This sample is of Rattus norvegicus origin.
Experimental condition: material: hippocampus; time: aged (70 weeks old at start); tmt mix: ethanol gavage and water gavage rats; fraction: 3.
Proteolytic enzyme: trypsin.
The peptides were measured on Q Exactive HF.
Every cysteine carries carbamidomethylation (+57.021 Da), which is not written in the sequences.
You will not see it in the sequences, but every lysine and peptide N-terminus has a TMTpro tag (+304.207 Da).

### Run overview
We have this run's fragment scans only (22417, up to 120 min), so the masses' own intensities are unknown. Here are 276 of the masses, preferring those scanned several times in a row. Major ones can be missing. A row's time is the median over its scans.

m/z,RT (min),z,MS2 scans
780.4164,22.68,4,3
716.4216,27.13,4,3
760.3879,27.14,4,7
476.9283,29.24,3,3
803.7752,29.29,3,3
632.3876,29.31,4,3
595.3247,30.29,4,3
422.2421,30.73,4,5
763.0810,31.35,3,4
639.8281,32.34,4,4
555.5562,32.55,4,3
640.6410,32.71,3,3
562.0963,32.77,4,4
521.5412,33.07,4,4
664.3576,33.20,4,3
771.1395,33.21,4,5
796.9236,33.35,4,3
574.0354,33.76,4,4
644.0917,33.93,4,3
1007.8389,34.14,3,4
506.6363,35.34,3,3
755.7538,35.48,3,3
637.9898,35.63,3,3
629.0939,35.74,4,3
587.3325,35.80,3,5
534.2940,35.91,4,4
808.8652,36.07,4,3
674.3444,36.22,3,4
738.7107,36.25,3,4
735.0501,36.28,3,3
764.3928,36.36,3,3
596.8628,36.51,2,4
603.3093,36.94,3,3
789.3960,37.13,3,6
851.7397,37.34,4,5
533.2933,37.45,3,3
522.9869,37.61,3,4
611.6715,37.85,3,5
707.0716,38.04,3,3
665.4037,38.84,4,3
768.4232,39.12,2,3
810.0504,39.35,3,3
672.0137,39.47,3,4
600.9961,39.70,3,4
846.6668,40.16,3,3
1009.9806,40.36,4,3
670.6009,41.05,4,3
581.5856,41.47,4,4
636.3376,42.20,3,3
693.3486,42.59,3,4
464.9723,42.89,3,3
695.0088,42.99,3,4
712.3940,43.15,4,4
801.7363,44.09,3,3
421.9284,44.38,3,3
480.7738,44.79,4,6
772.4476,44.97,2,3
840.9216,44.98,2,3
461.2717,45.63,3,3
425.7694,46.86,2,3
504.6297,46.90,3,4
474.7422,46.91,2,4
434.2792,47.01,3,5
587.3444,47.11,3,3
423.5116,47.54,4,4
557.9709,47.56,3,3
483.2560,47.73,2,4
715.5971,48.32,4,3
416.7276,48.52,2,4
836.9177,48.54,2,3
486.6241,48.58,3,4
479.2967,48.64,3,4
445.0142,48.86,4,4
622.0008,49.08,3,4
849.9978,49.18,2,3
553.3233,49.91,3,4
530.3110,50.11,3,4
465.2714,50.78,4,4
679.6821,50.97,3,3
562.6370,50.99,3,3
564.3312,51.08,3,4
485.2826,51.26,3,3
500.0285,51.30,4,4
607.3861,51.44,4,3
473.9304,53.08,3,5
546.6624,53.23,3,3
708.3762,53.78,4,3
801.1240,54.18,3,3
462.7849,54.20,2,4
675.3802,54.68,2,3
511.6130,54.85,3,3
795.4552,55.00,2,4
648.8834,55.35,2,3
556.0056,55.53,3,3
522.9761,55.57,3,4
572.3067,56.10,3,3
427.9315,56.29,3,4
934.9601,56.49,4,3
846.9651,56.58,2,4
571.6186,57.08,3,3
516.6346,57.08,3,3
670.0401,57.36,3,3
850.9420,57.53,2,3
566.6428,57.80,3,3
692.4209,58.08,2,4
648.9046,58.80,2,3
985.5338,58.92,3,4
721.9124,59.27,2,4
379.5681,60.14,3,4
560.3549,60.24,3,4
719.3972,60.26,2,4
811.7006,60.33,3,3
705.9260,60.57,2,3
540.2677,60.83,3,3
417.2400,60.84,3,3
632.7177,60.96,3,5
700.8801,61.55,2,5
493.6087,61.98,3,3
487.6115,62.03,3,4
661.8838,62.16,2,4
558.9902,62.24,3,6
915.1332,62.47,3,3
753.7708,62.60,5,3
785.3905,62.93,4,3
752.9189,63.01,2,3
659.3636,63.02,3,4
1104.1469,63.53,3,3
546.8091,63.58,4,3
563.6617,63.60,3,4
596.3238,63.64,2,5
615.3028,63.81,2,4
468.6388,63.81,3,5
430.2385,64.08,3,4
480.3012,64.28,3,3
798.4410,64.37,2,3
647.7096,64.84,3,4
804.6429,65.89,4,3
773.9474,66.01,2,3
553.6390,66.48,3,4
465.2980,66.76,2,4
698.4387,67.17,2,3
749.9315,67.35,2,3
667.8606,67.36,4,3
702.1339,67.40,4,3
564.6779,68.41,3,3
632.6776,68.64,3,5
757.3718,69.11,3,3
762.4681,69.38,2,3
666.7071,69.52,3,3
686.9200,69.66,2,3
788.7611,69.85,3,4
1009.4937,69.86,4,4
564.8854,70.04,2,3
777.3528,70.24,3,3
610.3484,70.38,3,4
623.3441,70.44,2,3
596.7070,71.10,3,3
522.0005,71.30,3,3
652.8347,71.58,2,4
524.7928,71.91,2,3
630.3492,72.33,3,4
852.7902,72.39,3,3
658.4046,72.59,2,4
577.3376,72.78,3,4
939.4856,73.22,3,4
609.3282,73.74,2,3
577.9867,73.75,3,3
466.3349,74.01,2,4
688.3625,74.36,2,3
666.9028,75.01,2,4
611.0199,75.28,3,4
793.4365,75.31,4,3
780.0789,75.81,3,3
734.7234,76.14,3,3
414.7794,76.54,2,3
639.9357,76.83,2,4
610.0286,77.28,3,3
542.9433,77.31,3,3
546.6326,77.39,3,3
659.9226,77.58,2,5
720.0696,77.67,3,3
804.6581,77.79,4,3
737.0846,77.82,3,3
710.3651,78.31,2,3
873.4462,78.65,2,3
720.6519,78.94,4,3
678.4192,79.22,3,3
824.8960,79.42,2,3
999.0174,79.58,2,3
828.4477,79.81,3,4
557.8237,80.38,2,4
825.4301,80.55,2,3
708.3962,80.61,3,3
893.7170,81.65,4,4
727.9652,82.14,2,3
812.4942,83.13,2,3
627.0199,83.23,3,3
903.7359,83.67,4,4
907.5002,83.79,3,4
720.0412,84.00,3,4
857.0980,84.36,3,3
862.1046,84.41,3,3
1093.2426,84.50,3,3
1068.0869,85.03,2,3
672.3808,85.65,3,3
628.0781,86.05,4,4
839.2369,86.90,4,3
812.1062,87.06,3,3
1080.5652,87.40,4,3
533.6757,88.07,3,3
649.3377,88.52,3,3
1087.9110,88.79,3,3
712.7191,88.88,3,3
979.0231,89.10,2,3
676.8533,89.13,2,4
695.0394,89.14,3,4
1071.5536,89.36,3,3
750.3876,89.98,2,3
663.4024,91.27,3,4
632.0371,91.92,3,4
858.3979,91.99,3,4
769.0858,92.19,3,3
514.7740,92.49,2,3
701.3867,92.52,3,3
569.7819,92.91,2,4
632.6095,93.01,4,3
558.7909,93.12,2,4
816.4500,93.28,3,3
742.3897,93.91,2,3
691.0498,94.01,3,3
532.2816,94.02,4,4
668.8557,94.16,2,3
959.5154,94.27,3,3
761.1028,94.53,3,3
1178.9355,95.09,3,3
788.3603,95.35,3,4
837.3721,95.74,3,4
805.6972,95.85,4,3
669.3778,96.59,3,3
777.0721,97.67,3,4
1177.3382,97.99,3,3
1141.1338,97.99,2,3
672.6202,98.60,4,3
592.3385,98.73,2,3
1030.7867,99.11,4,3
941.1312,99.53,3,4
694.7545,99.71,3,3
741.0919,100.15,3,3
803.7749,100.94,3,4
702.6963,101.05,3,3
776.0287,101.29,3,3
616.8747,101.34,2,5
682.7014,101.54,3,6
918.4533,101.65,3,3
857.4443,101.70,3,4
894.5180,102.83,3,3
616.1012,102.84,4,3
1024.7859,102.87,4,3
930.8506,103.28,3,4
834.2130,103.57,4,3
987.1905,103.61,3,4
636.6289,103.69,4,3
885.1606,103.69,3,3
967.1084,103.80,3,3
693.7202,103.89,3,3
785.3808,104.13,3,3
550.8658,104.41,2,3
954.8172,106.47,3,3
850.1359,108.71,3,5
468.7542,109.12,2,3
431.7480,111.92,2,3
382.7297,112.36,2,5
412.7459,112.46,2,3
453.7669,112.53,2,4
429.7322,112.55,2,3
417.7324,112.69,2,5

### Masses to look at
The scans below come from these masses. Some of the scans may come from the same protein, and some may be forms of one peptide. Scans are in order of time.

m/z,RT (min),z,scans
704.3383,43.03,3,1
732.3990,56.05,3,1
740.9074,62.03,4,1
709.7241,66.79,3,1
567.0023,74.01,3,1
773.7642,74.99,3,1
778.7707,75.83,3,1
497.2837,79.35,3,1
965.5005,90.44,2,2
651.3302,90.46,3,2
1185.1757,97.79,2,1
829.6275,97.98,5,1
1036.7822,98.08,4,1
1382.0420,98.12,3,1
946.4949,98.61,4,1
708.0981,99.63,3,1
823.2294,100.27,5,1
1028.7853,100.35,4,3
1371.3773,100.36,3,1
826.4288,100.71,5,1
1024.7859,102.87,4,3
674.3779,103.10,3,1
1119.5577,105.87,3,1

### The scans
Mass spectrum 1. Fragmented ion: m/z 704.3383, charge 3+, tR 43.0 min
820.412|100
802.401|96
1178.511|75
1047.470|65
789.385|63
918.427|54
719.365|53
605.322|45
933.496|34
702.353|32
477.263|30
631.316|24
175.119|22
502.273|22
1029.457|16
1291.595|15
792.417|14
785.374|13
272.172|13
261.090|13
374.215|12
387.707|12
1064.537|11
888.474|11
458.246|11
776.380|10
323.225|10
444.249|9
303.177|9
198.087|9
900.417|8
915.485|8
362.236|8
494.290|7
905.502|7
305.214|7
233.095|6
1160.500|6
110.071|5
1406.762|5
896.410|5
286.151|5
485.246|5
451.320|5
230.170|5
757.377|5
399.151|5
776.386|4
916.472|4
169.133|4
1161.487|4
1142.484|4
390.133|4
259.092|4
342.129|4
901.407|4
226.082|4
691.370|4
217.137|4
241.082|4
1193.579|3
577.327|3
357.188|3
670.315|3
Candidate peptides:
  GDQNTLMEESAEQAQR (very strong)
Ion assignments: 175.119 is y1 +R; 303.177 is y2 +Q; 374.215 is y3 +A; 502.273 is y4 +Q; 631.316 is y5 +E; 702.353 is y6 +A; 789.385 is y7 +S; 918.427 is y8 +E; 1047.470 is y9 +E; 1178.511 is y10 +M; 1291.595 is y11 +L; 362.236 is b1 +G; 477.263 is b2 +D; 605.322 is b3 +Q; 719.365 is b4 +N; 820.412 is b5 +T; 933.496 is b6 +L; 1064.537 is b7 +M; 1193.579 is b8 +E; 286.151 is y2-NH3; 357.188 is y3-NH3; 485.246 is y4-NH3; 900.417 is y8-H2O; 901.407 is y8-NH3; 1029.457 is y9-H2O; 1160.500 is y10-H2O; 1161.487 is y10-NH3; 802.401 is b5-H2O; 915.485 is b6-H2O; 916.472 is b6-NH3; 577.327 is a3; 691.370 is a4; 792.417 is a5; 905.502 is a6; 233.095 is int ME-CO; 241.082 is int EE-H2O; 259.092 is int EE; 261.090 is int ME; 390.133 is int MEE; 305.214 is tag ion

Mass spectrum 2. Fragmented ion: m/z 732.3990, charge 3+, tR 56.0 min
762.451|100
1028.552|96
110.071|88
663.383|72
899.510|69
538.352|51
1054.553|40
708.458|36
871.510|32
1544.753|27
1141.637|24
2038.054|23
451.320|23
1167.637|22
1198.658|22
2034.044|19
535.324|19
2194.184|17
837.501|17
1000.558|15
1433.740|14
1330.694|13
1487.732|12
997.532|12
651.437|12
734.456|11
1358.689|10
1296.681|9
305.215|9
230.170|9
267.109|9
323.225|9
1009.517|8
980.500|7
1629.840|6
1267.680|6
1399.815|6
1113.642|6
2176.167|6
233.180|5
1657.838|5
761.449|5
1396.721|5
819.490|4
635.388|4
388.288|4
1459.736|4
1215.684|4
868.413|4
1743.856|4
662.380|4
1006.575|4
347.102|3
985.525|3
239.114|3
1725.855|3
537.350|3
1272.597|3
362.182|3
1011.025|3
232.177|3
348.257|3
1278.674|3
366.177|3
Candidate peptides:
  MVQVHELGCEGISK (very strong)
Ion assignments: 451.320 is y1 +K; 538.352 is y2 +S; 651.437 is y3 +I; 708.458 is y4 +G; 837.501 is y5 +E; 997.532 is y6 +C; 1054.553 is y7 +G; 1167.637 is y8 +L; 1296.681 is y9 +E; 1433.740 is y10 +H; 535.324 is b2 +MV; 663.383 is b3 +Q; 762.451 is b4 +V; 899.510 is b5 +H; 1028.552 is b6 +E; 1141.637 is b7 +L; 1198.658 is b8 +G; 1358.689 is b9 +C; 1487.732 is b10 +E; 1544.753 is b11 +G; 1657.838 is b12 +I; 819.490 is y5-H2O; 980.500 is y6-NH3; 1278.674 is y9-H2O; 635.388 is a3; 734.456 is a4; 871.510 is a5; 1000.558 is a6; 1113.642 is a7; 1330.694 is a9; 1459.736 is a10; 1629.840 is a12; 239.114 is int HE-CO; 267.109 is int HE; 347.102 is int GCE; 366.177 is int VHE; 110.071 is Imm-H; 305.215 is tag ion

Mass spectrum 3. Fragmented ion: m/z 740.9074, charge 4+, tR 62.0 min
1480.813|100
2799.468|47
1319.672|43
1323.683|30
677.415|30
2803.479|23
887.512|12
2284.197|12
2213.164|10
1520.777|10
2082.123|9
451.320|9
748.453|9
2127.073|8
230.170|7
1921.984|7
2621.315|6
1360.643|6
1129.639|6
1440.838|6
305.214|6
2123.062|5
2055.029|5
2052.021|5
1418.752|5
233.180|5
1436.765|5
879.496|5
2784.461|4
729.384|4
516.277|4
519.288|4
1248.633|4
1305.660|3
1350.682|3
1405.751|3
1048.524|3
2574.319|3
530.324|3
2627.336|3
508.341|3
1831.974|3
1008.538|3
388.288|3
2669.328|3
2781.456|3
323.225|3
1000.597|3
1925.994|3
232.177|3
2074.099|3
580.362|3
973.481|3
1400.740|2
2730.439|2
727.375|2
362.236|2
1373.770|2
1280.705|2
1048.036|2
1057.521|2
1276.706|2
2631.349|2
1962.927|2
Candidate peptides: none found

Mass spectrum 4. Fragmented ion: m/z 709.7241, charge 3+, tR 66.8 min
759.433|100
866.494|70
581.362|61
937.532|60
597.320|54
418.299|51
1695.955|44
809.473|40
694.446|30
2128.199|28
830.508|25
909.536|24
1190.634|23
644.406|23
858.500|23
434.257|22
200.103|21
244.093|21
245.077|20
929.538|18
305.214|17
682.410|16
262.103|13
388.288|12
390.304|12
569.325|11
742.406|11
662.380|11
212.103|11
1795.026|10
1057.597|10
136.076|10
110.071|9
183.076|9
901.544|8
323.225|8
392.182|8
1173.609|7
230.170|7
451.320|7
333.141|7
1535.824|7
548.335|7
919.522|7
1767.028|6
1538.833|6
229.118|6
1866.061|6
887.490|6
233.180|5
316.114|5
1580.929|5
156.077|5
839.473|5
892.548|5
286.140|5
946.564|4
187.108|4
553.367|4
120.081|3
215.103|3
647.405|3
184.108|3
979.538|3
Candidate peptides:
  IYLDGAPNKDVAQD (very strong)
Ion assignments: 262.103 is y2 +QD; 333.141 is y3 +A; 979.538 is y6 +KDV; 1190.634 is y8 +PN; 418.299 is b1 +I; 581.362 is b2 +Y; 694.446 is b3 +L; 809.473 is b4 +D; 866.494 is b5 +G; 937.532 is b6 +A; 1580.929 is b9 +PNK; 1695.955 is b10 +D; 1795.026 is b11 +V; 1866.061 is b12 +A; 244.093 is y2-H2O; 245.077 is y2-NH3; 316.114 is y3-NH3; 1173.609 is y8-NH3; 919.522 is b6-H2O; 839.473 is b10-H2O 2+; 390.304 is a1; 553.367 is a2; 909.536 is a6; 1767.028 is a11; 184.108 is int PN-CO; 187.108 is int DV-CO; 200.103 is int AQ; 212.103 is int PN; 215.103 is int DV; 229.118 is int LD; 286.140 is int LDG; 392.182 is int YLD; 548.335 is int KD; 644.406 is int PNK; 647.405 is int KDV; 662.380 is int NKD; 759.433 is int PNKD; 858.500 is int PNKDV; 929.538 is int PNKDVA; 136.076 is Imm-Y; 305.214 is tag ion

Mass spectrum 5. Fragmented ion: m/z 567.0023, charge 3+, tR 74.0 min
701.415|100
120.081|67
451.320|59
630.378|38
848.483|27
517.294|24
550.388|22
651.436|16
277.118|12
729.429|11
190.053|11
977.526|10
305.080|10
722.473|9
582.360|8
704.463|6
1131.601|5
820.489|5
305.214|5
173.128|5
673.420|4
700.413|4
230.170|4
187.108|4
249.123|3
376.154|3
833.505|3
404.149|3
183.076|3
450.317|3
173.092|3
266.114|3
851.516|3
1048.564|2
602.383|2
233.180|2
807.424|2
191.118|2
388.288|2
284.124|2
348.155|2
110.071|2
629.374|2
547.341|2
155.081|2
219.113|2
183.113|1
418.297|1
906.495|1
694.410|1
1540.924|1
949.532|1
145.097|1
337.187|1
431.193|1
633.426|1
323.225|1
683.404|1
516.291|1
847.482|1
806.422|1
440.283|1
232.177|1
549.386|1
Candidate peptides:
  PDLAFEATVK (very strong)
Ion assignments: 451.320 is y1 +K; 550.388 is y2 +V; 651.436 is y3 +T; 722.473 is y4 +A; 851.516 is y5 +E; 517.294 is b2 +PD; 630.378 is b3 +L; 701.415 is b4 +A; 848.483 is b5 +F; 977.526 is b6 +E; 1048.564 is b7 +A; 633.426 is y3-H2O; 704.463 is y4-H2O; 833.505 is y5-H2O; 683.404 is b4-H2O; 1131.601 is b8-H2O; 602.383 is a3; 673.420 is a4; 820.489 is a5; 949.532 is a6; 145.097 is int AT-CO; 155.081 is int AT-H2O; 173.092 is int AT; 191.118 is int AF-CO; 219.113 is int AF; 249.123 is int FE-CO; 277.118 is int FE; 348.155 is int AFE; 120.081 is Imm-F; 305.214 is tag ion

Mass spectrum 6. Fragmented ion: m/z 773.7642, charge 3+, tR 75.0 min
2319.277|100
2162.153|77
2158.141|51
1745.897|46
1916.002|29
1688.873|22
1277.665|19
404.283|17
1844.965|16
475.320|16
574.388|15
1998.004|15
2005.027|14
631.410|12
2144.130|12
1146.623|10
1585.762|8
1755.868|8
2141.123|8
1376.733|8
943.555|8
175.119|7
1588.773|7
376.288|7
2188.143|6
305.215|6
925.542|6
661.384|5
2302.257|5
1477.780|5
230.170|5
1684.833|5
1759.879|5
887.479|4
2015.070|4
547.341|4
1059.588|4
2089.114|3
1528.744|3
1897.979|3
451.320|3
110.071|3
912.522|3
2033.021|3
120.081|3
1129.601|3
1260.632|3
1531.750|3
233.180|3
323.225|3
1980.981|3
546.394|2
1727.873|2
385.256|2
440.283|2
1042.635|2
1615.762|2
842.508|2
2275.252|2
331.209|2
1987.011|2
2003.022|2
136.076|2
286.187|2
Candidate peptides: no confident match

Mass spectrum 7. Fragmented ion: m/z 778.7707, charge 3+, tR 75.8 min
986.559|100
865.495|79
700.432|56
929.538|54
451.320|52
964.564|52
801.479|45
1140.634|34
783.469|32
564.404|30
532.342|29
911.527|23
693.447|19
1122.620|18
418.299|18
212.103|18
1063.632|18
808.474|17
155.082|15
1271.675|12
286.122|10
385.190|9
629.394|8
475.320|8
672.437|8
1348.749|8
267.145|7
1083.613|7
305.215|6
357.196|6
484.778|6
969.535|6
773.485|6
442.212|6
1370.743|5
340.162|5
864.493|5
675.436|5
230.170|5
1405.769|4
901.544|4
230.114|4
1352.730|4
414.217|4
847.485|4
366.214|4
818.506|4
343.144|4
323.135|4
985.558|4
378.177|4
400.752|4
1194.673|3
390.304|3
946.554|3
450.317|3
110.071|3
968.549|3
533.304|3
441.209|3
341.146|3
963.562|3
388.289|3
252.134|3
Candidate peptides:
  IGGPATQGPGMVVGDELK (very strong)
Ion assignments: 451.320 is y1 +K; 564.404 is y2 +L; 693.447 is y3 +E; 808.474 is y4 +D; 865.495 is y5 +G; 964.564 is y6 +V; 1063.632 is y7 +V; 1194.673 is y8 +M; 1348.749 is y10 +PG; 1405.769 is y11 +G; 418.299 is b1 +I; 475.320 is b2 +G; 532.342 is b3 +G; 629.394 is b4 +P; 700.432 is b5 +A; 801.479 is b6 +T; 929.538 is b7 +Q; 986.559 is b8 +G; 1083.613 is b9 +P; 1140.634 is b10 +G; 1271.675 is b11 +M; 1370.743 is b12 +V; 675.436 is y3-H2O; 847.485 is y5-H2O; 946.554 is y6-H2O; 783.469 is b6-H2O; 911.527 is b7-H2O; 968.549 is b8-H2O; 969.535 is b8-NH3; 1122.620 is b10-H2O; 1352.730 is b12-H2O; 390.304 is a1; 672.437 is a5; 773.485 is a6; 901.544 is a7; 155.082 is int GP; 212.103 is int GGP; 230.114 is int TQ; 286.122 is int PGM; 340.162 is int QGPG; 343.144 is int GPGM; 385.190 is int PGMV; 305.215 is tag ion

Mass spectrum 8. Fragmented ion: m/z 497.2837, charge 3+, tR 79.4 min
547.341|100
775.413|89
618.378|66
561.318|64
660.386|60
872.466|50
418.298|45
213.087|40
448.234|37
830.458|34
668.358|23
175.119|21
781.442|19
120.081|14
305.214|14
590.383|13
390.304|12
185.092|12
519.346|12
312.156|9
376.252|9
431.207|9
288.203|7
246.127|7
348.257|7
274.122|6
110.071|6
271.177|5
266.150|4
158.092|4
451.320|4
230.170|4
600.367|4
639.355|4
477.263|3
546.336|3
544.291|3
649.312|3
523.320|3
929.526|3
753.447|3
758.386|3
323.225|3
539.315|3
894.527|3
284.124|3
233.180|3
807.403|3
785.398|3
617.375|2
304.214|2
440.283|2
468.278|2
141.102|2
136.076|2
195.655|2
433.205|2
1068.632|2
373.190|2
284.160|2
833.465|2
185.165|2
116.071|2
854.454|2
Candidate peptides:
  LEAPDVLCLR (very strong)
Ion assignments: 175.119 is y1 +R; 288.203 is y2 +L; 448.234 is y3 +C; 561.318 is y4 +L; 660.386 is y5 +V; 775.413 is y6 +D; 872.466 is y7 +P; 418.298 is b1 +L; 547.341 is b2 +E; 618.378 is b3 +A; 830.458 is b5 +PD; 929.526 is b6 +V; 158.092 is y1-NH3; 271.177 is y2-NH3; 431.207 is y3-NH3; 544.291 is y4-NH3; 758.386 is y6-NH3; 854.454 is y7-H2O; 600.367 is b3-H2O; 390.304 is a1; 519.346 is a2; 590.383 is a3; 185.092 is int PD-CO; 213.087 is int PD; 246.127 is int LC-CO; 274.122 is int LC; 284.124 is int APD; 312.156 is int PDV; 373.190 is int VLC; 305.214 is tag ion

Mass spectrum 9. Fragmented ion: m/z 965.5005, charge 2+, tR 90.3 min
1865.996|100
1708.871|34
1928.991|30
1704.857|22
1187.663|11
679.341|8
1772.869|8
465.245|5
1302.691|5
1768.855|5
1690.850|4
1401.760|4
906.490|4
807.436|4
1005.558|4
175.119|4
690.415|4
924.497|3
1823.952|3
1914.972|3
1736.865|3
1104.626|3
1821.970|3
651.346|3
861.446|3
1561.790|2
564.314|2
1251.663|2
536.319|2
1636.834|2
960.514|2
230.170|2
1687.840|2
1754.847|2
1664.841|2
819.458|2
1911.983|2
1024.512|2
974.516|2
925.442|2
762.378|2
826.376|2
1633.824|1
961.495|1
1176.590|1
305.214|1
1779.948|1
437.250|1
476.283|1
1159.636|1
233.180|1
Candidate peptides:
  CVDM(+15.99)VVSELTSTIR (very strong)
Ion assignments: 175.119 is y1 +R; 476.283 is y4 +STI; 690.415 is y6 +LT; 819.458 is y7 +E; 906.490 is y8 +S; 1005.558 is y9 +V; 1104.626 is y10 +V; 1251.663 is y11 +M(+15.99); 465.245 is b1 +C; 564.314 is b2 +V; 679.341 is b3 +D; 826.376 is b4 +M(+15.99); 925.442 is b5 +V; 1024.512 is b6 +V; 1187.663 is y11-CH4SO; 1302.691 is y12-CH4SO; 1401.760 is y13-CH4SO; 762.378 is b4-CH4SO; 861.446 is b5-CH4SO; 960.514 is b6-CH4SO; 1176.590 is b8-CH4SO; 437.250 is a1; 536.319 is a2; 651.346 is a3; 305.214 is tag ion

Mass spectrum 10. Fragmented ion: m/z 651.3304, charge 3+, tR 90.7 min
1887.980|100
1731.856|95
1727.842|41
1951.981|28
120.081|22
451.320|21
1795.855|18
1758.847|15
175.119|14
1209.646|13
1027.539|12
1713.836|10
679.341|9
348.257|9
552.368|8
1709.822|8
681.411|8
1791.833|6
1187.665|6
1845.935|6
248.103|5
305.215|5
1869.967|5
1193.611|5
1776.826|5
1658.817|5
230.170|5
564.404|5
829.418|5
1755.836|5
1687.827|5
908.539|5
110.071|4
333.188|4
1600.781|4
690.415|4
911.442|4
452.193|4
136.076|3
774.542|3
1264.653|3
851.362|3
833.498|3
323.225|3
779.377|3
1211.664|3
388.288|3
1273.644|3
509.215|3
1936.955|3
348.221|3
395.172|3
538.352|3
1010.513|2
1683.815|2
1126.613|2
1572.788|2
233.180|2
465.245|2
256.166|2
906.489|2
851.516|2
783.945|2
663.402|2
Candidate peptides:
  CVDM(+15.99)VVSELTSTIR plus a sodium ion in place of a proton (+21.982 Da), site not determined (weak)
Ion assignments: 175.119 is y1 +R; 690.415 is y6; 1027.539 is y9 +VSE(+21.98); 1126.613 is y10 +V; 1273.644 is y11 +M(+15.99); 465.245 is b1 +C; 679.341 is b3 +VD; 911.442 is y8-NH3; 1010.513 is y9-NH3; 1209.646 is y11-CH4SO; 1600.781 is b12-CH4SO; 1951.981 is parent; 305.215 is tag ion

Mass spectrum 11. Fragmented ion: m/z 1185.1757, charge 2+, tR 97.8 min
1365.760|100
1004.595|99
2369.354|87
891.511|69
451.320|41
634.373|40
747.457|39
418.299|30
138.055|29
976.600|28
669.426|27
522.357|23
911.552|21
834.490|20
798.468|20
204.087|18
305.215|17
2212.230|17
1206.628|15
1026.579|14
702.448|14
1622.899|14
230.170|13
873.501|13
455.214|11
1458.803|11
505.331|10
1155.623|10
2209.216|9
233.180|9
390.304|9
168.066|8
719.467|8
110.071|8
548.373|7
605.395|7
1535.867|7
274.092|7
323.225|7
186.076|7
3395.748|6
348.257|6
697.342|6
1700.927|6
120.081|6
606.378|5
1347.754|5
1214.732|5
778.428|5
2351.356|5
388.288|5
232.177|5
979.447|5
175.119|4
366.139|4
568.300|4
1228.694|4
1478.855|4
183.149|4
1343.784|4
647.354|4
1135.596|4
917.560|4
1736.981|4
Candidate peptides:
  LSEISGIPLEDIEFAK (very strong)
Ion assignments: 451.320 is y1 +K; 522.357 is y2 +A; 669.426 is y3 +F; 798.468 is y4 +E; 911.552 is y5 +I; 1026.579 is y6 +D; 1155.623 is y7 +E; 1365.760 is y9 +PL; 1478.855 is y10 +I; 1535.867 is y11 +G; 1622.899 is y12 +S; 418.299 is b1 +L; 505.331 is b2 +S; 634.373 is b3 +E; 747.457 is b4 +I; 834.490 is b5 +S; 891.511 is b6 +G; 1004.595 is b7 +I; 1214.732 is b9 +PL; 1343.784 is b10 +E; 1458.803 is b11 +D; 1700.927 is b13 +IE; 1347.754 is y9-H2O; 873.501 is b6-H2O; 390.304 is a1; 606.378 is a3; 719.467 is a4; 976.600 is a7; 2369.354 is parent; 455.214 is int PLED; 568.300 is int PLEDI; 697.342 is int PLEDIE; 120.081 is Imm-F; 305.215 is tag ion

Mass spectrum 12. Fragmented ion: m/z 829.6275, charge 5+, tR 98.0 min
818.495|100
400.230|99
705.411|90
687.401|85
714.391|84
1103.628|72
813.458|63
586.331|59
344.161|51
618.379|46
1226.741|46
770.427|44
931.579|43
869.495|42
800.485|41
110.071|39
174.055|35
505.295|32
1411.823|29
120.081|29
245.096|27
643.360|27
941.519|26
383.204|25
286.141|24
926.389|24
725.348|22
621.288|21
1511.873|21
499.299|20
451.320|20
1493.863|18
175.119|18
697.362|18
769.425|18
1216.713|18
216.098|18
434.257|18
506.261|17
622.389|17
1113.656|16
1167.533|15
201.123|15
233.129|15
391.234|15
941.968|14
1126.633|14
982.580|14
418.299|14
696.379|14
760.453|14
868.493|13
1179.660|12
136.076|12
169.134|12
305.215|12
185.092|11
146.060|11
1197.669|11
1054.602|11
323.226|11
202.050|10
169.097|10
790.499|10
Candidate peptides:
  EALSIIGDINTTTVSTPM(+15.99)PPPVDDSW(+31.99)LQVQSVPAGR (very weak)
Ion assignments: 175.119 is y1 +R; 400.230 is y4 +PAG; 499.299 is y5 +V; 586.331 is y6 +S; 714.391 is y7 +Q; 813.458 is y8 +V; 941.519 is y9 +Q; 1054.602 is y10 +L; 941.968 is y17 2+; 434.257 is b1 +E; 505.295 is b2 +A; 618.379 is b3 +L; 705.411 is b4 +S; 818.495 is b5 +I; 931.579 is b6 +I; 1103.628 is b8 +GD; 1216.713 is b9 +I; 383.204 is y4-NH3; 696.379 is y7-H2O; 697.362 is y7-NH3; 687.401 is b4-H2O; 800.485 is b5-H2O; 790.499 is a5; 169.097 is int PA; 201.123 is int LS; 216.098 is int NT; 245.096 is int PM(+15.99); 286.141 is int IGD; 391.234 is int PPPV; 506.261 is int PPPVD; 621.288 is int PPPVDD; 305.215 is tag ion

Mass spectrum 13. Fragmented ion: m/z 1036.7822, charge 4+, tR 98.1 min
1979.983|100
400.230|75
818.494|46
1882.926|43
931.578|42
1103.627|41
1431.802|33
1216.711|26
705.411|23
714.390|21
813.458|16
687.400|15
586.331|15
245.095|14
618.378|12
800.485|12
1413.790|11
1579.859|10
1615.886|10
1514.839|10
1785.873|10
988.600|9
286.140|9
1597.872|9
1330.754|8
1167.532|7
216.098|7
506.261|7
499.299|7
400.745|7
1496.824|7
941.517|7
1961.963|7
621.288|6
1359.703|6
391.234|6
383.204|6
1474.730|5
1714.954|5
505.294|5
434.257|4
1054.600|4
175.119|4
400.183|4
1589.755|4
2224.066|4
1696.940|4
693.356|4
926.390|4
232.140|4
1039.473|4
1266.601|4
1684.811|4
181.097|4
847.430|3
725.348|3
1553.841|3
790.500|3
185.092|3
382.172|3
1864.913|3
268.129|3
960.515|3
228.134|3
Candidate peptides:
  EALSIIGDINTTTVSTPM(+15.99)PPPVDDSW(+31.99)LQVQSVPAGR (weak)
  EALSIIGDINTTTVSTP(+15.99)MPPPVDDSW(+31.99)LQVQSVPAGR (very weak)
Ion assignments, assuming the first: 175.119 is y1 +R; 232.140 is y2 +G; 400.230 is y4 +PA; 499.299 is y5 +V; 586.331 is y6 +S; 714.390 is y7 +Q; 813.458 is y8 +V; 941.517 is y9 +Q; 1054.600 is y10 +L; 1359.703 is y12 +SW(+31.99); 1474.730 is y13 +D; 1589.755 is y14 +D; 1785.873 is y16 +PV; 1882.926 is y17 +P; 1979.983 is y18 +P; 2224.066 is y20 +PM(+15.99); 434.257 is b1 +E; 505.294 is b2 +A; 618.378 is b3 +L; 705.411 is b4 +S; 818.494 is b5 +I; 931.578 is b6 +I; 988.600 is b7 +G; 1103.627 is b8 +D; 1216.711 is b9 +I; 1330.754 is b10 +N; 1431.802 is b11 +T; 383.204 is y4-NH3; 1864.913 is y17-H2O; 1961.963 is y18-H2O; 687.400 is b4-H2O; 800.485 is b5-H2O; 1413.790 is b11-H2O; 1514.839 is b12-H2O; 1615.886 is b13-H2O; 1714.954 is b14-H2O; 790.500 is a5; 216.098 is int NT; 228.134 is int IN; 245.095 is int PM(+15.99); 286.140 is int IGD; 391.234 is int PPPV; 400.183 is int GDIN; 506.261 is int PPPVD; 621.288 is int PPPVDD

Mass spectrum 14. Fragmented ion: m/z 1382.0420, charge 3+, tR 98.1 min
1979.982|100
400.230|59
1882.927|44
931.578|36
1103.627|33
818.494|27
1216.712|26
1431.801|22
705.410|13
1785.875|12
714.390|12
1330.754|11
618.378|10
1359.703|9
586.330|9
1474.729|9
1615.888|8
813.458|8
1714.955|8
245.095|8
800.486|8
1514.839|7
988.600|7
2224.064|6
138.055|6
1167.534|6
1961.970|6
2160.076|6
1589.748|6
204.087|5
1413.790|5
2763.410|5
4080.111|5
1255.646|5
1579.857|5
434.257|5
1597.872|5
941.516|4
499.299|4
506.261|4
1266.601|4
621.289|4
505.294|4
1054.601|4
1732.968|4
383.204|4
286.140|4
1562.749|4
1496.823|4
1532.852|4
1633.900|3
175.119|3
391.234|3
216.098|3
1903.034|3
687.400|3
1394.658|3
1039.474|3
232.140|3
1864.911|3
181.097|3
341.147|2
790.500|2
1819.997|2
Candidate peptides:
  EALSIIGDINTTTVSTPM(+15.99)PPPVDDSW(+31.99)LQVQSVPAGR (weak)
  EALSIIGDINTTTVSTP(+15.99)MPPPVDDSW(+31.99)LQVQSVPAGR (very weak)
Ion assignments, assuming the first: 175.119 is y1 +R; 232.140 is y2 +G; 400.230 is y4 +PA; 499.299 is y5 +V; 586.330 is y6 +S; 714.390 is y7 +Q; 813.458 is y8 +V; 941.516 is y9 +Q; 1054.601 is y10 +L; 1359.703 is y12 +SW(+31.99); 1474.729 is y13 +D; 1589.748 is y14 +D; 1785.875 is y16 +PV; 1882.927 is y17 +P; 1979.982 is y18 +P; 2224.064 is y20 +PM(+15.99); 434.257 is b1 +E; 505.294 is b2 +A; 618.378 is b3 +L; 705.410 is b4 +S; 818.494 is b5 +I; 931.578 is b6 +I; 988.600 is b7 +G; 1103.627 is b8 +D; 1216.712 is b9 +I; 1330.754 is b10 +N; 1431.801 is b11 +T; 1532.852 is b12 +T; 1633.900 is b13 +T; 1732.968 is b14 +V; 1819.997 is b15 +S; 383.204 is y4-NH3; 1255.646 is y11-NH3; 1864.911 is y17-H2O; 1961.970 is y18-H2O; 2160.076 is y20-CH4SO; 687.400 is b4-H2O; 800.486 is b5-H2O; 1413.790 is b11-H2O; 1514.839 is b12-H2O; 1615.888 is b13-H2O; 1714.955 is b14-H2O; 1903.034 is b16-H2O; 790.500 is a5; 216.098 is int NT; 245.095 is int PM(+15.99); 286.140 is int IGD; 391.234 is int PPPV; 506.261 is int PPPVD; 621.289 is int PPPVDD

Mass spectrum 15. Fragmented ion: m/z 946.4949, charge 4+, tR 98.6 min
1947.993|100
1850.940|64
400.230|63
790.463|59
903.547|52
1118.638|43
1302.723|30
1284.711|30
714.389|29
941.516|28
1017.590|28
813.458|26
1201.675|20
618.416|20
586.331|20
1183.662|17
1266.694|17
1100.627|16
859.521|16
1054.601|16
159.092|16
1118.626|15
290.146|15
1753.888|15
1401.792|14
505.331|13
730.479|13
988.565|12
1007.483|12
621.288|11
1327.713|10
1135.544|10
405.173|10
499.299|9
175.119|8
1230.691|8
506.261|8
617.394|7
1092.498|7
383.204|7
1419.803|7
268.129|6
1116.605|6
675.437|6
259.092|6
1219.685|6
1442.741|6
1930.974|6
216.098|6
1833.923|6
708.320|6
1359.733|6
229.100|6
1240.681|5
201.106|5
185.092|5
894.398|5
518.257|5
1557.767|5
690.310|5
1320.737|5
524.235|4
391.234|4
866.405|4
Candidate peptides:
  SIIGDINTTTVSTPMPPPVDDSWLQVQSVPAGR (very strong)
Ion assignments: 175.119 is y1 +R; 400.230 is y4 +PAG; 499.299 is y5 +V; 586.331 is y6 +S; 714.389 is y7 +Q; 813.458 is y8 +V; 941.516 is y9 +Q; 1054.601 is y10 +L; 1240.681 is y11 +W; 1327.713 is y12 +S; 1442.741 is y13 +D; 1557.767 is y14 +D; 1753.888 is y16 +PV; 1850.940 is y17 +P; 1947.993 is y18 +P; 505.331 is b2 +SI; 618.416 is b3 +I; 675.437 is b4 +G; 790.463 is b5 +D; 903.547 is b6 +I; 1017.590 is b7 +N; 1118.638 is b8 +T; 1219.685 is b9 +T; 1320.737 is b10 +T; 1419.803 is b11 +V; 383.204 is y4-NH3; 1833.923 is y17-NH3; 1930.974 is y18-NH3; 1100.627 is b8-H2O; 1201.675 is b9-H2O; 1302.723 is b10-H2O; 1401.792 is b11-H2O; 201.106 is int PM-CO; 216.098 is int NT; 229.100 is int PM; 391.234 is int PPPV; 506.261 is int PPPVD; 524.235 is int PPVDD; 621.288 is int PPPVDD; 159.092 is Imm-W

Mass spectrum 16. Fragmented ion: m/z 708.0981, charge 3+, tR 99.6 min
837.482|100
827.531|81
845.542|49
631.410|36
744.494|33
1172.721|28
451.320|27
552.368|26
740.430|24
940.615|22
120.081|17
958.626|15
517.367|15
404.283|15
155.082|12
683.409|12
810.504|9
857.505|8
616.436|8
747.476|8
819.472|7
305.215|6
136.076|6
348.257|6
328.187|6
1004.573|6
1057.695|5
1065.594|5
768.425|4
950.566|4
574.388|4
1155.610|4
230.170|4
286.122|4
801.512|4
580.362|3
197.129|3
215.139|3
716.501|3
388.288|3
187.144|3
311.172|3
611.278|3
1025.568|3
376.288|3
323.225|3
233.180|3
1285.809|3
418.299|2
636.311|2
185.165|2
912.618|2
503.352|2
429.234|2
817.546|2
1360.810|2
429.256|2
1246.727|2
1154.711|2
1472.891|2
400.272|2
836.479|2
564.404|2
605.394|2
Candidate peptides:
  VLNLTLVDLPGMTK (very strong)
Ion assignments: 451.320 is y1 +K; 552.368 is y2 +T; 683.409 is y3 +M; 740.430 is y4 +G; 837.482 is y5 +P; 950.566 is y6 +L; 1065.594 is y7 +D; 404.283 is b1 +V; 517.367 is b2 +L; 631.410 is b3 +N; 744.494 is b4 +L; 845.542 is b5 +T; 958.626 is b6 +L; 1057.695 is b7 +V; 1172.721 is b8 +D; 1285.809 is b9 +L; 819.472 is y5-H2O; 827.531 is b5-H2O; 940.615 is b6-H2O; 1154.711 is b8-H2O; 376.288 is a1; 716.501 is a4; 817.546 is a5; 155.082 is int PG; 187.144 is int LT-CO; 197.129 is int LT-H2O; 215.139 is int LT; 286.122 is int PGM; 328.187 is int LVD; 429.234 is int TLVD; 305.215 is tag ion

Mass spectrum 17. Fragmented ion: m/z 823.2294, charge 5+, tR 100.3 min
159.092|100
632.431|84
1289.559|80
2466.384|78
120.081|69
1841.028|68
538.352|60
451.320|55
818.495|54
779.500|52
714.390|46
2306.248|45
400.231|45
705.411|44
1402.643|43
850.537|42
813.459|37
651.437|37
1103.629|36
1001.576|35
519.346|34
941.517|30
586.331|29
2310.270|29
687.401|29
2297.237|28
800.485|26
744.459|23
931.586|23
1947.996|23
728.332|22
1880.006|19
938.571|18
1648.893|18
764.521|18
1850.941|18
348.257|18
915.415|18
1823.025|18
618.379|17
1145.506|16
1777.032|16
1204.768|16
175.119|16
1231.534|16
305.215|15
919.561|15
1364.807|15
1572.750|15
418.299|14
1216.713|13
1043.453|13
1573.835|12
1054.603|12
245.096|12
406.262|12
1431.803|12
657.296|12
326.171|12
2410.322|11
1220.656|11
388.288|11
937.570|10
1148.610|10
Relative to scan 15, the neutral mass is about 329.16 Da heavier. Shared peaks include scan 15's y4, y6, y7, y8, y9, y10, y17 and y18.
Candidate peptides:
  EALSIIGDINTTTVSTPM(+15.99)PPPVDDSWLQVQSVPAGR (strong)
Ion assignments: 175.119 is y1 +R; 400.231 is y4 +PAG; 586.331 is y6 +SV; 714.390 is y7 +Q; 813.459 is y8 +V; 941.517 is y9 +Q; 1054.603 is y10 +L; 1850.941 is y17; 1947.996 is y18 +P; 618.379 is b3 +EAL; 705.411 is b4 +S; 818.495 is b5 +I; 931.586 is b6 +I; 1103.629 is b8 +GD; 1216.713 is b9 +I; 1431.803 is b11 +NT; 687.401 is b4-H2O; 800.485 is b5-H2O; 406.262 is a1; 159.092 is Imm-W; 305.215 is tag ion
Probable co-eluting peptide: TILFASWDAEEFGLLGSTEWAEEHSR (4+), giving 519.346 is b2; 632.431 is b3; 657.296 is y5; 728.332 is y6; 779.500 is b4; 850.537 is b5; 937.570 is b6; 1043.453 is y8; 1231.534 is y10

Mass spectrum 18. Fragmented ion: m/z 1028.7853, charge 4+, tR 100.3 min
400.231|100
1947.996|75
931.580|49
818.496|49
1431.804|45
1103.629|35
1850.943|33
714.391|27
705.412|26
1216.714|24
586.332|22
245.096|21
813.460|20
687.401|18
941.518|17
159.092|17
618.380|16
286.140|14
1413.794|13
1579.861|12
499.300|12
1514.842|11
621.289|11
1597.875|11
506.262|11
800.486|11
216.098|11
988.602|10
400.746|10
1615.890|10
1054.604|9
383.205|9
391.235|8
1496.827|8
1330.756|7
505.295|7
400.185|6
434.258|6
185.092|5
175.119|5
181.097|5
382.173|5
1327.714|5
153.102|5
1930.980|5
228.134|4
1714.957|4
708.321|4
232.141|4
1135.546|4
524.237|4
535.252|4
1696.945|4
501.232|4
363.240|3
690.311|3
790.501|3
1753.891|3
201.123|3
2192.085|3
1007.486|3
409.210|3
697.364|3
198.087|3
The same neutral mass as scan 17, at another charge and at about the same time. Shared peaks include scan 17's y4, y6, y7, y8, y9, y10, y17 and y18.
Candidate peptides:
  EALSIIGDINTTTVSTPM(+15.99)PPPVDDSWLQVQSVPAGR (very strong)
Ion assignments: 175.119 is y1 +R; 232.141 is y2 +G; 400.231 is y4 +PA; 499.300 is y5 +V; 586.332 is y6 +S; 714.391 is y7 +Q; 813.460 is y8 +V; 941.518 is y9 +Q; 1054.604 is y10 +L; 1327.714 is y12 +SW; 1753.891 is y16; 1850.943 is y17 +P; 1947.996 is y18 +P; 2192.085 is y20 +PM(+15.99); 434.258 is b1 +E; 505.295 is b2 +A; 618.380 is b3 +L; 705.412 is b4 +S; 818.496 is b5 +I; 931.580 is b6 +I; 988.602 is b7 +G; 1103.629 is b8 +D; 1216.714 is b9 +I; 1330.756 is b10 +N; 1431.804 is b11 +T; 383.205 is y4-NH3; 697.364 is y7-NH3; 1930.980 is y18-NH3; 687.401 is b4-H2O; 800.486 is b5-H2O; 1413.794 is b11-H2O; 1514.842 is b12-H2O; 1615.890 is b13-H2O; 1714.957 is b14-H2O; 790.501 is a5; 198.087 is int NT-H2O; 201.123 is int LS; 216.098 is int NT; 228.134 is int IN; 245.096 is int PM(+15.99); 286.140 is int IGD; 391.235 is int PPPV; 400.185 is int GDIN; 409.210 is int PPVD; 506.262 is int PPPVD; 524.237 is int PPVDD; 621.289 is int PPPVDD; 159.092 is Imm-W

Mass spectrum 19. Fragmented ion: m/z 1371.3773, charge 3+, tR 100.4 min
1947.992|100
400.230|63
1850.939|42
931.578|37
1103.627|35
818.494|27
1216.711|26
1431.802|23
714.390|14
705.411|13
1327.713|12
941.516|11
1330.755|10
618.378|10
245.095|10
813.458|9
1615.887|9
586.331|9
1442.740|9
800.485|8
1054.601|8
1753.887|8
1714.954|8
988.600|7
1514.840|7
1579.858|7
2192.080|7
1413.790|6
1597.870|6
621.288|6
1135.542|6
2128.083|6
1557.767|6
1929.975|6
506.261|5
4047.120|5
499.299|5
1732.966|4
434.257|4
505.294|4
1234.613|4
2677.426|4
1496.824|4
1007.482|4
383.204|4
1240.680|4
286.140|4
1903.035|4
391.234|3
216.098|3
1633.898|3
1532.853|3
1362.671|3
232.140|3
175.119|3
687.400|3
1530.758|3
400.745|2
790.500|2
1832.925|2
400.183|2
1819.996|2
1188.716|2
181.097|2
Same neutral mass as scan 17, in a different charge state and at about the same time. Recurring here: that scan's y4, y6, y7, y8, y9, y10, y17 and y18.
Candidate peptides:
  EALSIIGDINTTTVSTPM(+15.99)PPPVDDSWLQVQSVPAGR (very strong)
Ion assignments: 175.119 is y1 +R; 232.140 is y2 +G; 400.230 is y4 +PA; 499.299 is y5 +V; 586.331 is y6 +S; 714.390 is y7 +Q; 813.458 is y8 +V; 941.516 is y9 +Q; 1054.601 is y10 +L; 1240.680 is y11 +W; 1327.713 is y12 +S; 1442.740 is y13 +D; 1557.767 is y14 +D; 1753.887 is y16 +PV; 1850.939 is y17 +P; 1947.992 is y18 +P; 2192.080 is y20 +PM(+15.99); 434.257 is b1 +E; 505.294 is b2 +A; 618.378 is b3 +L; 705.411 is b4 +S; 818.494 is b5 +I; 931.578 is b6 +I; 988.600 is b7 +G; 1103.627 is b8 +D; 1216.711 is b9 +I; 1330.755 is b10 +N; 1431.802 is b11 +T; 1532.853 is b12 +T; 1633.898 is b13 +T; 1732.966 is b14 +V; 1819.996 is b15 +S; 383.204 is y4-NH3; 1832.925 is y17-H2O; 1929.975 is y18-H2O; 2128.083 is y20-CH4SO; 687.400 is b4-H2O; 800.485 is b5-H2O; 1413.790 is b11-H2O; 1514.840 is b12-H2O; 1615.887 is b13-H2O; 1714.954 is b14-H2O; 1903.035 is b16-H2O; 790.500 is a5; 1188.716 is a9; 216.098 is int NT; 245.095 is int PM(+15.99); 286.140 is int IGD; 391.234 is int PPPV; 400.183 is int GDIN; 506.261 is int PPPVD; 621.288 is int PPPVDD

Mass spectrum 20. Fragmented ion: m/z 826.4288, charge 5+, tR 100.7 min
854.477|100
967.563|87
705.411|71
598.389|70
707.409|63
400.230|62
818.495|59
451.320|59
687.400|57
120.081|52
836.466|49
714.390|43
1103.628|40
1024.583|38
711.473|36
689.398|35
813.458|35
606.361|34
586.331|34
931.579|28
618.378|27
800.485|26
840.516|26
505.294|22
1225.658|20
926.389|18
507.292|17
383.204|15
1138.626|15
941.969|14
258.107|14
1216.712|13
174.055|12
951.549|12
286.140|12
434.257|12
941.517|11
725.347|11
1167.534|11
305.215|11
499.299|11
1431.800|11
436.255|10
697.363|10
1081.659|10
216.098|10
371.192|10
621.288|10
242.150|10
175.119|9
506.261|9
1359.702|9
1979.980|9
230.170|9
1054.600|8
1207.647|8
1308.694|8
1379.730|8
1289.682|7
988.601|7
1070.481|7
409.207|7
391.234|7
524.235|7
Compared with scan 18, the neutral mass is about 16.00 Da heavier. Recurring here: scan 18's y1, y4, y5, y6, y7, y8, y9 and y10.
Candidate peptides:
  EALSIIGDINTTTVSTPMPPPVDDSW(+31.99)LQVQSVPAGR (strong)
Ion assignments: 175.119 is y1 +R; 400.230 is y4 +PAG; 499.299 is y5 +V; 586.331 is y6 +S; 714.390 is y7 +Q; 813.458 is y8 +V; 941.517 is y9 +Q; 1054.600 is y10 +L; 1359.702 is y12 +SW(+31.99); 941.969 is y17 2+; 1979.980 is y18 +P; 434.257 is b1 +E; 505.294 is b2 +A; 618.378 is b3 +L; 705.411 is b4 +S; 818.495 is b5 +I; 931.579 is b6 +I; 988.601 is b7 +G; 1103.628 is b8 +D; 1216.712 is b9 +I; 1431.800 is b11 +NT; 383.204 is y4-NH3; 697.363 is y7-NH3; 687.400 is b4-H2O; 800.485 is b5-H2O; 216.098 is int NT; 242.150 is int LQ; 286.140 is int IGD; 391.234 is int PPPV; 409.207 is int PPVD; 506.261 is int PPPVD; 524.235 is int PPVDD; 621.288 is int PPPVDD; 305.215 is tag ion

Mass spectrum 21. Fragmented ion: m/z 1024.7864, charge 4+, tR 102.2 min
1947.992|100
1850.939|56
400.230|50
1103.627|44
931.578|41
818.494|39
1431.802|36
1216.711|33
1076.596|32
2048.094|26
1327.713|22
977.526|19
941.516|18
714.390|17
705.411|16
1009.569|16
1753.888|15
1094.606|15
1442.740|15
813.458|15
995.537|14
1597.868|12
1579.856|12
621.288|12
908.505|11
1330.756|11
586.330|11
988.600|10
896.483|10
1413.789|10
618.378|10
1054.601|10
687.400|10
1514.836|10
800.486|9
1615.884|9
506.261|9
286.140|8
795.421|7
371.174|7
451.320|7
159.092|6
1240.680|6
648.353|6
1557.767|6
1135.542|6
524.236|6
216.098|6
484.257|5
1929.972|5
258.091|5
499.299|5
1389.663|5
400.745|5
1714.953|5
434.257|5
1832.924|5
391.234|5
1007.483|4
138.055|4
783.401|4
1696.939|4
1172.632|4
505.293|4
Compared with scan 19, this peptide measures about 15.99 Da lighter. Recurring here: scan 19's y10, y11, y12, y13, y14, y16, y17 and y18.
Candidate peptides:
  EALSIIGDINTTTVSTPMPPPVDDSWLQVQSVPAGR (very strong)
Ion assignments: 400.230 is y4; 499.299 is y5 +V; 586.330 is y6 +S; 714.390 is y7 +Q; 813.458 is y8 +V; 941.516 is y9 +Q; 1054.601 is y10 +L; 1240.680 is y11 +W; 1327.713 is y12 +S; 1442.740 is y13 +D; 1557.767 is y14 +D; 1753.888 is y16 +PV; 1850.939 is y17 +P; 1947.992 is y18 +P; 434.257 is b1 +E; 505.293 is b2 +A; 618.378 is b3 +L; 705.411 is b4 +S; 818.494 is b5 +I; 931.578 is b6 +I; 988.600 is b7 +G; 1103.627 is b8 +D; 1216.711 is b9 +I; 1330.756 is b10 +N; 1431.802 is b11 +T; 1832.924 is y17-H2O; 1929.972 is y18-H2O; 687.400 is b4-H2O; 800.486 is b5-H2O; 1413.789 is b11-H2O; 1514.836 is b12-H2O; 1615.884 is b13-H2O; 1714.953 is b14-H2O; 216.098 is int NT; 286.140 is int IGD; 391.234 is int PPPV; 506.261 is int PPPVD; 524.236 is int PPVDD; 621.288 is int PPPVDD; 159.092 is Imm-W

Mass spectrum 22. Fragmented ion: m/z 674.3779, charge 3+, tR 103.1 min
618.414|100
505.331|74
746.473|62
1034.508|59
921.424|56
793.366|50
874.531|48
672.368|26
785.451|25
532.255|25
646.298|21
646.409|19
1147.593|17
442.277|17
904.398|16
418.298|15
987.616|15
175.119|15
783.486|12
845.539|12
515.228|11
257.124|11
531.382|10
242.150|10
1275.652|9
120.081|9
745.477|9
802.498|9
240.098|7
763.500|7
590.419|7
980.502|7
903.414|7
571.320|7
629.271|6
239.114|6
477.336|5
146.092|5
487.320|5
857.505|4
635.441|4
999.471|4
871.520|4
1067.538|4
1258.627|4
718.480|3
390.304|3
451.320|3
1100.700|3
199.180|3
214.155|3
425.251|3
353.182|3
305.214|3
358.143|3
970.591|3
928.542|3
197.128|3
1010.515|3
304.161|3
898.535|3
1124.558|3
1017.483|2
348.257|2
Candidate peptides:
  SLIQQLLQFNPMER (strong)
Ion assignments: 175.119 is y1 +R; 304.161 is y2 +E; 532.255 is y4 +PM; 646.298 is y5 +N; 793.366 is y6 +F; 921.424 is y7 +Q; 1034.508 is y8 +L; 1147.593 is y9 +L; 1275.652 is y10 +Q; 505.331 is b2 +SL; 618.414 is b3 +I; 746.473 is b4 +Q; 874.531 is b5 +Q; 987.616 is b6 +L; 1100.700 is b7 +L; 515.228 is y4-NH3; 629.271 is y5-NH3; 903.414 is y7-H2O; 904.398 is y7-NH3; 1017.483 is y8-NH3; 1258.627 is y10-NH3; 487.320 is b2-H2O; 857.505 is b5-NH3; 970.591 is b6-NH3; 477.336 is a2; 590.419 is a3; 718.480 is a4; 214.155 is int IQ-CO; 242.150 is int IQ; 257.124 is int QQ; 358.143 is int PME; 120.081 is Imm-F; 305.214 is tag ion

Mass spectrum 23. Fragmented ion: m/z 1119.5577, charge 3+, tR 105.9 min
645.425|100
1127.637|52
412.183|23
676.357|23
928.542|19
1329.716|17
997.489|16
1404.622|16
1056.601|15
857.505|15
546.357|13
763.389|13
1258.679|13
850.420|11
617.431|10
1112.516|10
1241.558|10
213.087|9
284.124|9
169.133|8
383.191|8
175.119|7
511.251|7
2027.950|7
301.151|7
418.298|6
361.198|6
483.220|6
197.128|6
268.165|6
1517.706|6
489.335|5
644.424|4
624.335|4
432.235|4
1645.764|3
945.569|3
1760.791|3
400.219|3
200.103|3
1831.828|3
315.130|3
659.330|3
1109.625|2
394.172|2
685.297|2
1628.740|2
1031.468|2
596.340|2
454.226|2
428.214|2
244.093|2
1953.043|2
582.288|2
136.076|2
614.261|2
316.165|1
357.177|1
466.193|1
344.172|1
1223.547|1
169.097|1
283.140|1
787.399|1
Candidate peptides:
  LAGVPDAQAMAPVADQLYEDFSSPFAWR (very strong)
Ion assignments: 175.119 is y1 +R; 361.198 is y2 +W; 432.235 is y3 +A; 676.357 is y5 +PF; 763.389 is y6 +S; 850.420 is y7 +S; 997.489 is y8 +F; 1112.516 is y9 +D; 1241.558 is y10 +E; 1404.622 is y11 +Y; 1517.706 is y12 +L; 1645.764 is y13 +Q; 1760.791 is y14 +D; 1831.828 is y15 +A; 2027.950 is y17 +PV; 418.298 is b1 +L; 489.335 is b2 +A; 546.357 is b3 +G; 645.425 is b4 +V; 857.505 is b6 +PD; 928.542 is b7 +A; 1056.601 is b8 +Q; 1127.637 is b9 +A; 1258.679 is b10 +M; 1329.716 is b11 +A; 1953.043 is b17; 344.172 is y2-NH3; 659.330 is y5-NH3; 1223.547 is y10-H2O; 1628.740 is y13-NH3; 1109.625 is b9-H2O; 617.431 is a4; 169.097 is int AP; 169.133 is int VP-CO; 197.128 is int VP; 200.103 is int AQ; 213.087 is int PD; 244.093 is int DQ; 268.165 is int APV; 284.124 is int PDA; 315.130 is int DAQ; 316.165 is int PFA; 357.177 is int DQL; 383.191 is int VPDA; 412.183 is int PDAQ; 428.214 is int ADQL; 483.220 is int PDAQA; 511.251 is int PVADQ; 614.261 is int PDAQAM; 624.335 is int PVADQL; 136.076 is Imm-Y

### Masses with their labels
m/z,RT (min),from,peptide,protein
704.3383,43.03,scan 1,GDQNTLMEESAEQAQR,Dnm1
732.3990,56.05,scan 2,MVQVHELGCEGISK,Sec23a
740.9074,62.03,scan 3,no label,-
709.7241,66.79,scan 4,IYLDGAPNKDVAQD,Usp47
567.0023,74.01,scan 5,PDLAFEATVK,Dnm1
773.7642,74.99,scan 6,no label,-
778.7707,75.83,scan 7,IGGPATQGPGMVVGDELK,Sec23a
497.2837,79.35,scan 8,LEAPDVLCLR,Rps6kc1
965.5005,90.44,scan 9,CVDM(+15.99)VVSELTSTIR,Dnm1
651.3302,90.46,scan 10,CVDM(+15.99)VVSELTSTIR with a sodium ion in place of a proton (+21.982 Da); the site is not settled (only a guess),"Dnm1, if the peptide is right"
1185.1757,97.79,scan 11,LSEISGIPLEDIEFAK,Usp47
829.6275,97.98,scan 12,EALSIIGDINTTTVSTPM(+15.99)PPPVDDSW(+31.99)LQVQSVPAGR (only a guess),"Dnm1, if the peptide is right"
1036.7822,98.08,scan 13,EALSIIGDINTTTVSTPM(+15.99)PPPVDDSW(+31.99)LQVQSVPAGR (site uncertain),Dnm1
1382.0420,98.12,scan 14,EALSIIGDINTTTVSTPM(+15.99)PPPVDDSW(+31.99)LQVQSVPAGR (site uncertain),Dnm1
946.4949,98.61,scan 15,SIIGDINTTTVSTPMPPPVDDSWLQVQSVPAGR,Dnm1
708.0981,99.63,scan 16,VLNLTLVDLPGMTK,Dnm1
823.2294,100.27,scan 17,EALSIIGDINTTTVSTPM(+15.99)PPPVDDSWLQVQSVPAGR,Dnm1
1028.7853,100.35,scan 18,EALSIIGDINTTTVSTPM(+15.99)PPPVDDSWLQVQSVPAGR,Dnm1
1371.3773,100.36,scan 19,EALSIIGDINTTTVSTPM(+15.99)PPPVDDSWLQVQSVPAGR,Dnm1
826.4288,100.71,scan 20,EALSIIGDINTTTVSTPMPPPVDDSW(+31.99)LQVQSVPAGR,Dnm1
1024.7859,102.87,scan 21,EALSIIGDINTTTVSTPMPPPVDDSWLQVQSVPAGR,Dnm1
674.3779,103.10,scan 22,SLIQQLLQFNPMER,Rps6kc1
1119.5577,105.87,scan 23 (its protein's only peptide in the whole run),LAGVPDAQAMAPVADQLYEDFSSPFAWR,Hdhd3 (rests on one peptide)

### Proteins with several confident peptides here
- Scans 1, 5, 9, 13, 14, 15, 16, 17, 18, 19, 20 and 21: 6 peptides of Dynamin-1 (Dnm1, P21575). These scans cover residues 129-142, 405-414, 427-440, 709-724 and 737-772 of its 864 residues. Scans 10 and 12 may belong here too.
- Scans 2 and 7: 2 peptides of Protein transport protein SEC23 (Sec23a, F7F6X6). These scans cover residues 172-185 and 290-307 of its 765 residues.
- Scans 4 and 11: 2 peptides of Ubiquitin carboxyl-terminal hydrolase 47 (Usp47, A0A8I6A571). These scans cover residues 1279-1294 and 1382-1395 of its 1395 residues.
- Scans 8 and 22: 2 peptides of Ribosomal protein S6 kinase delta-1 (Rps6kc1, A0A0G2KB60). These scans cover residues 716-725 and 1005-1018 of its 1045 residues.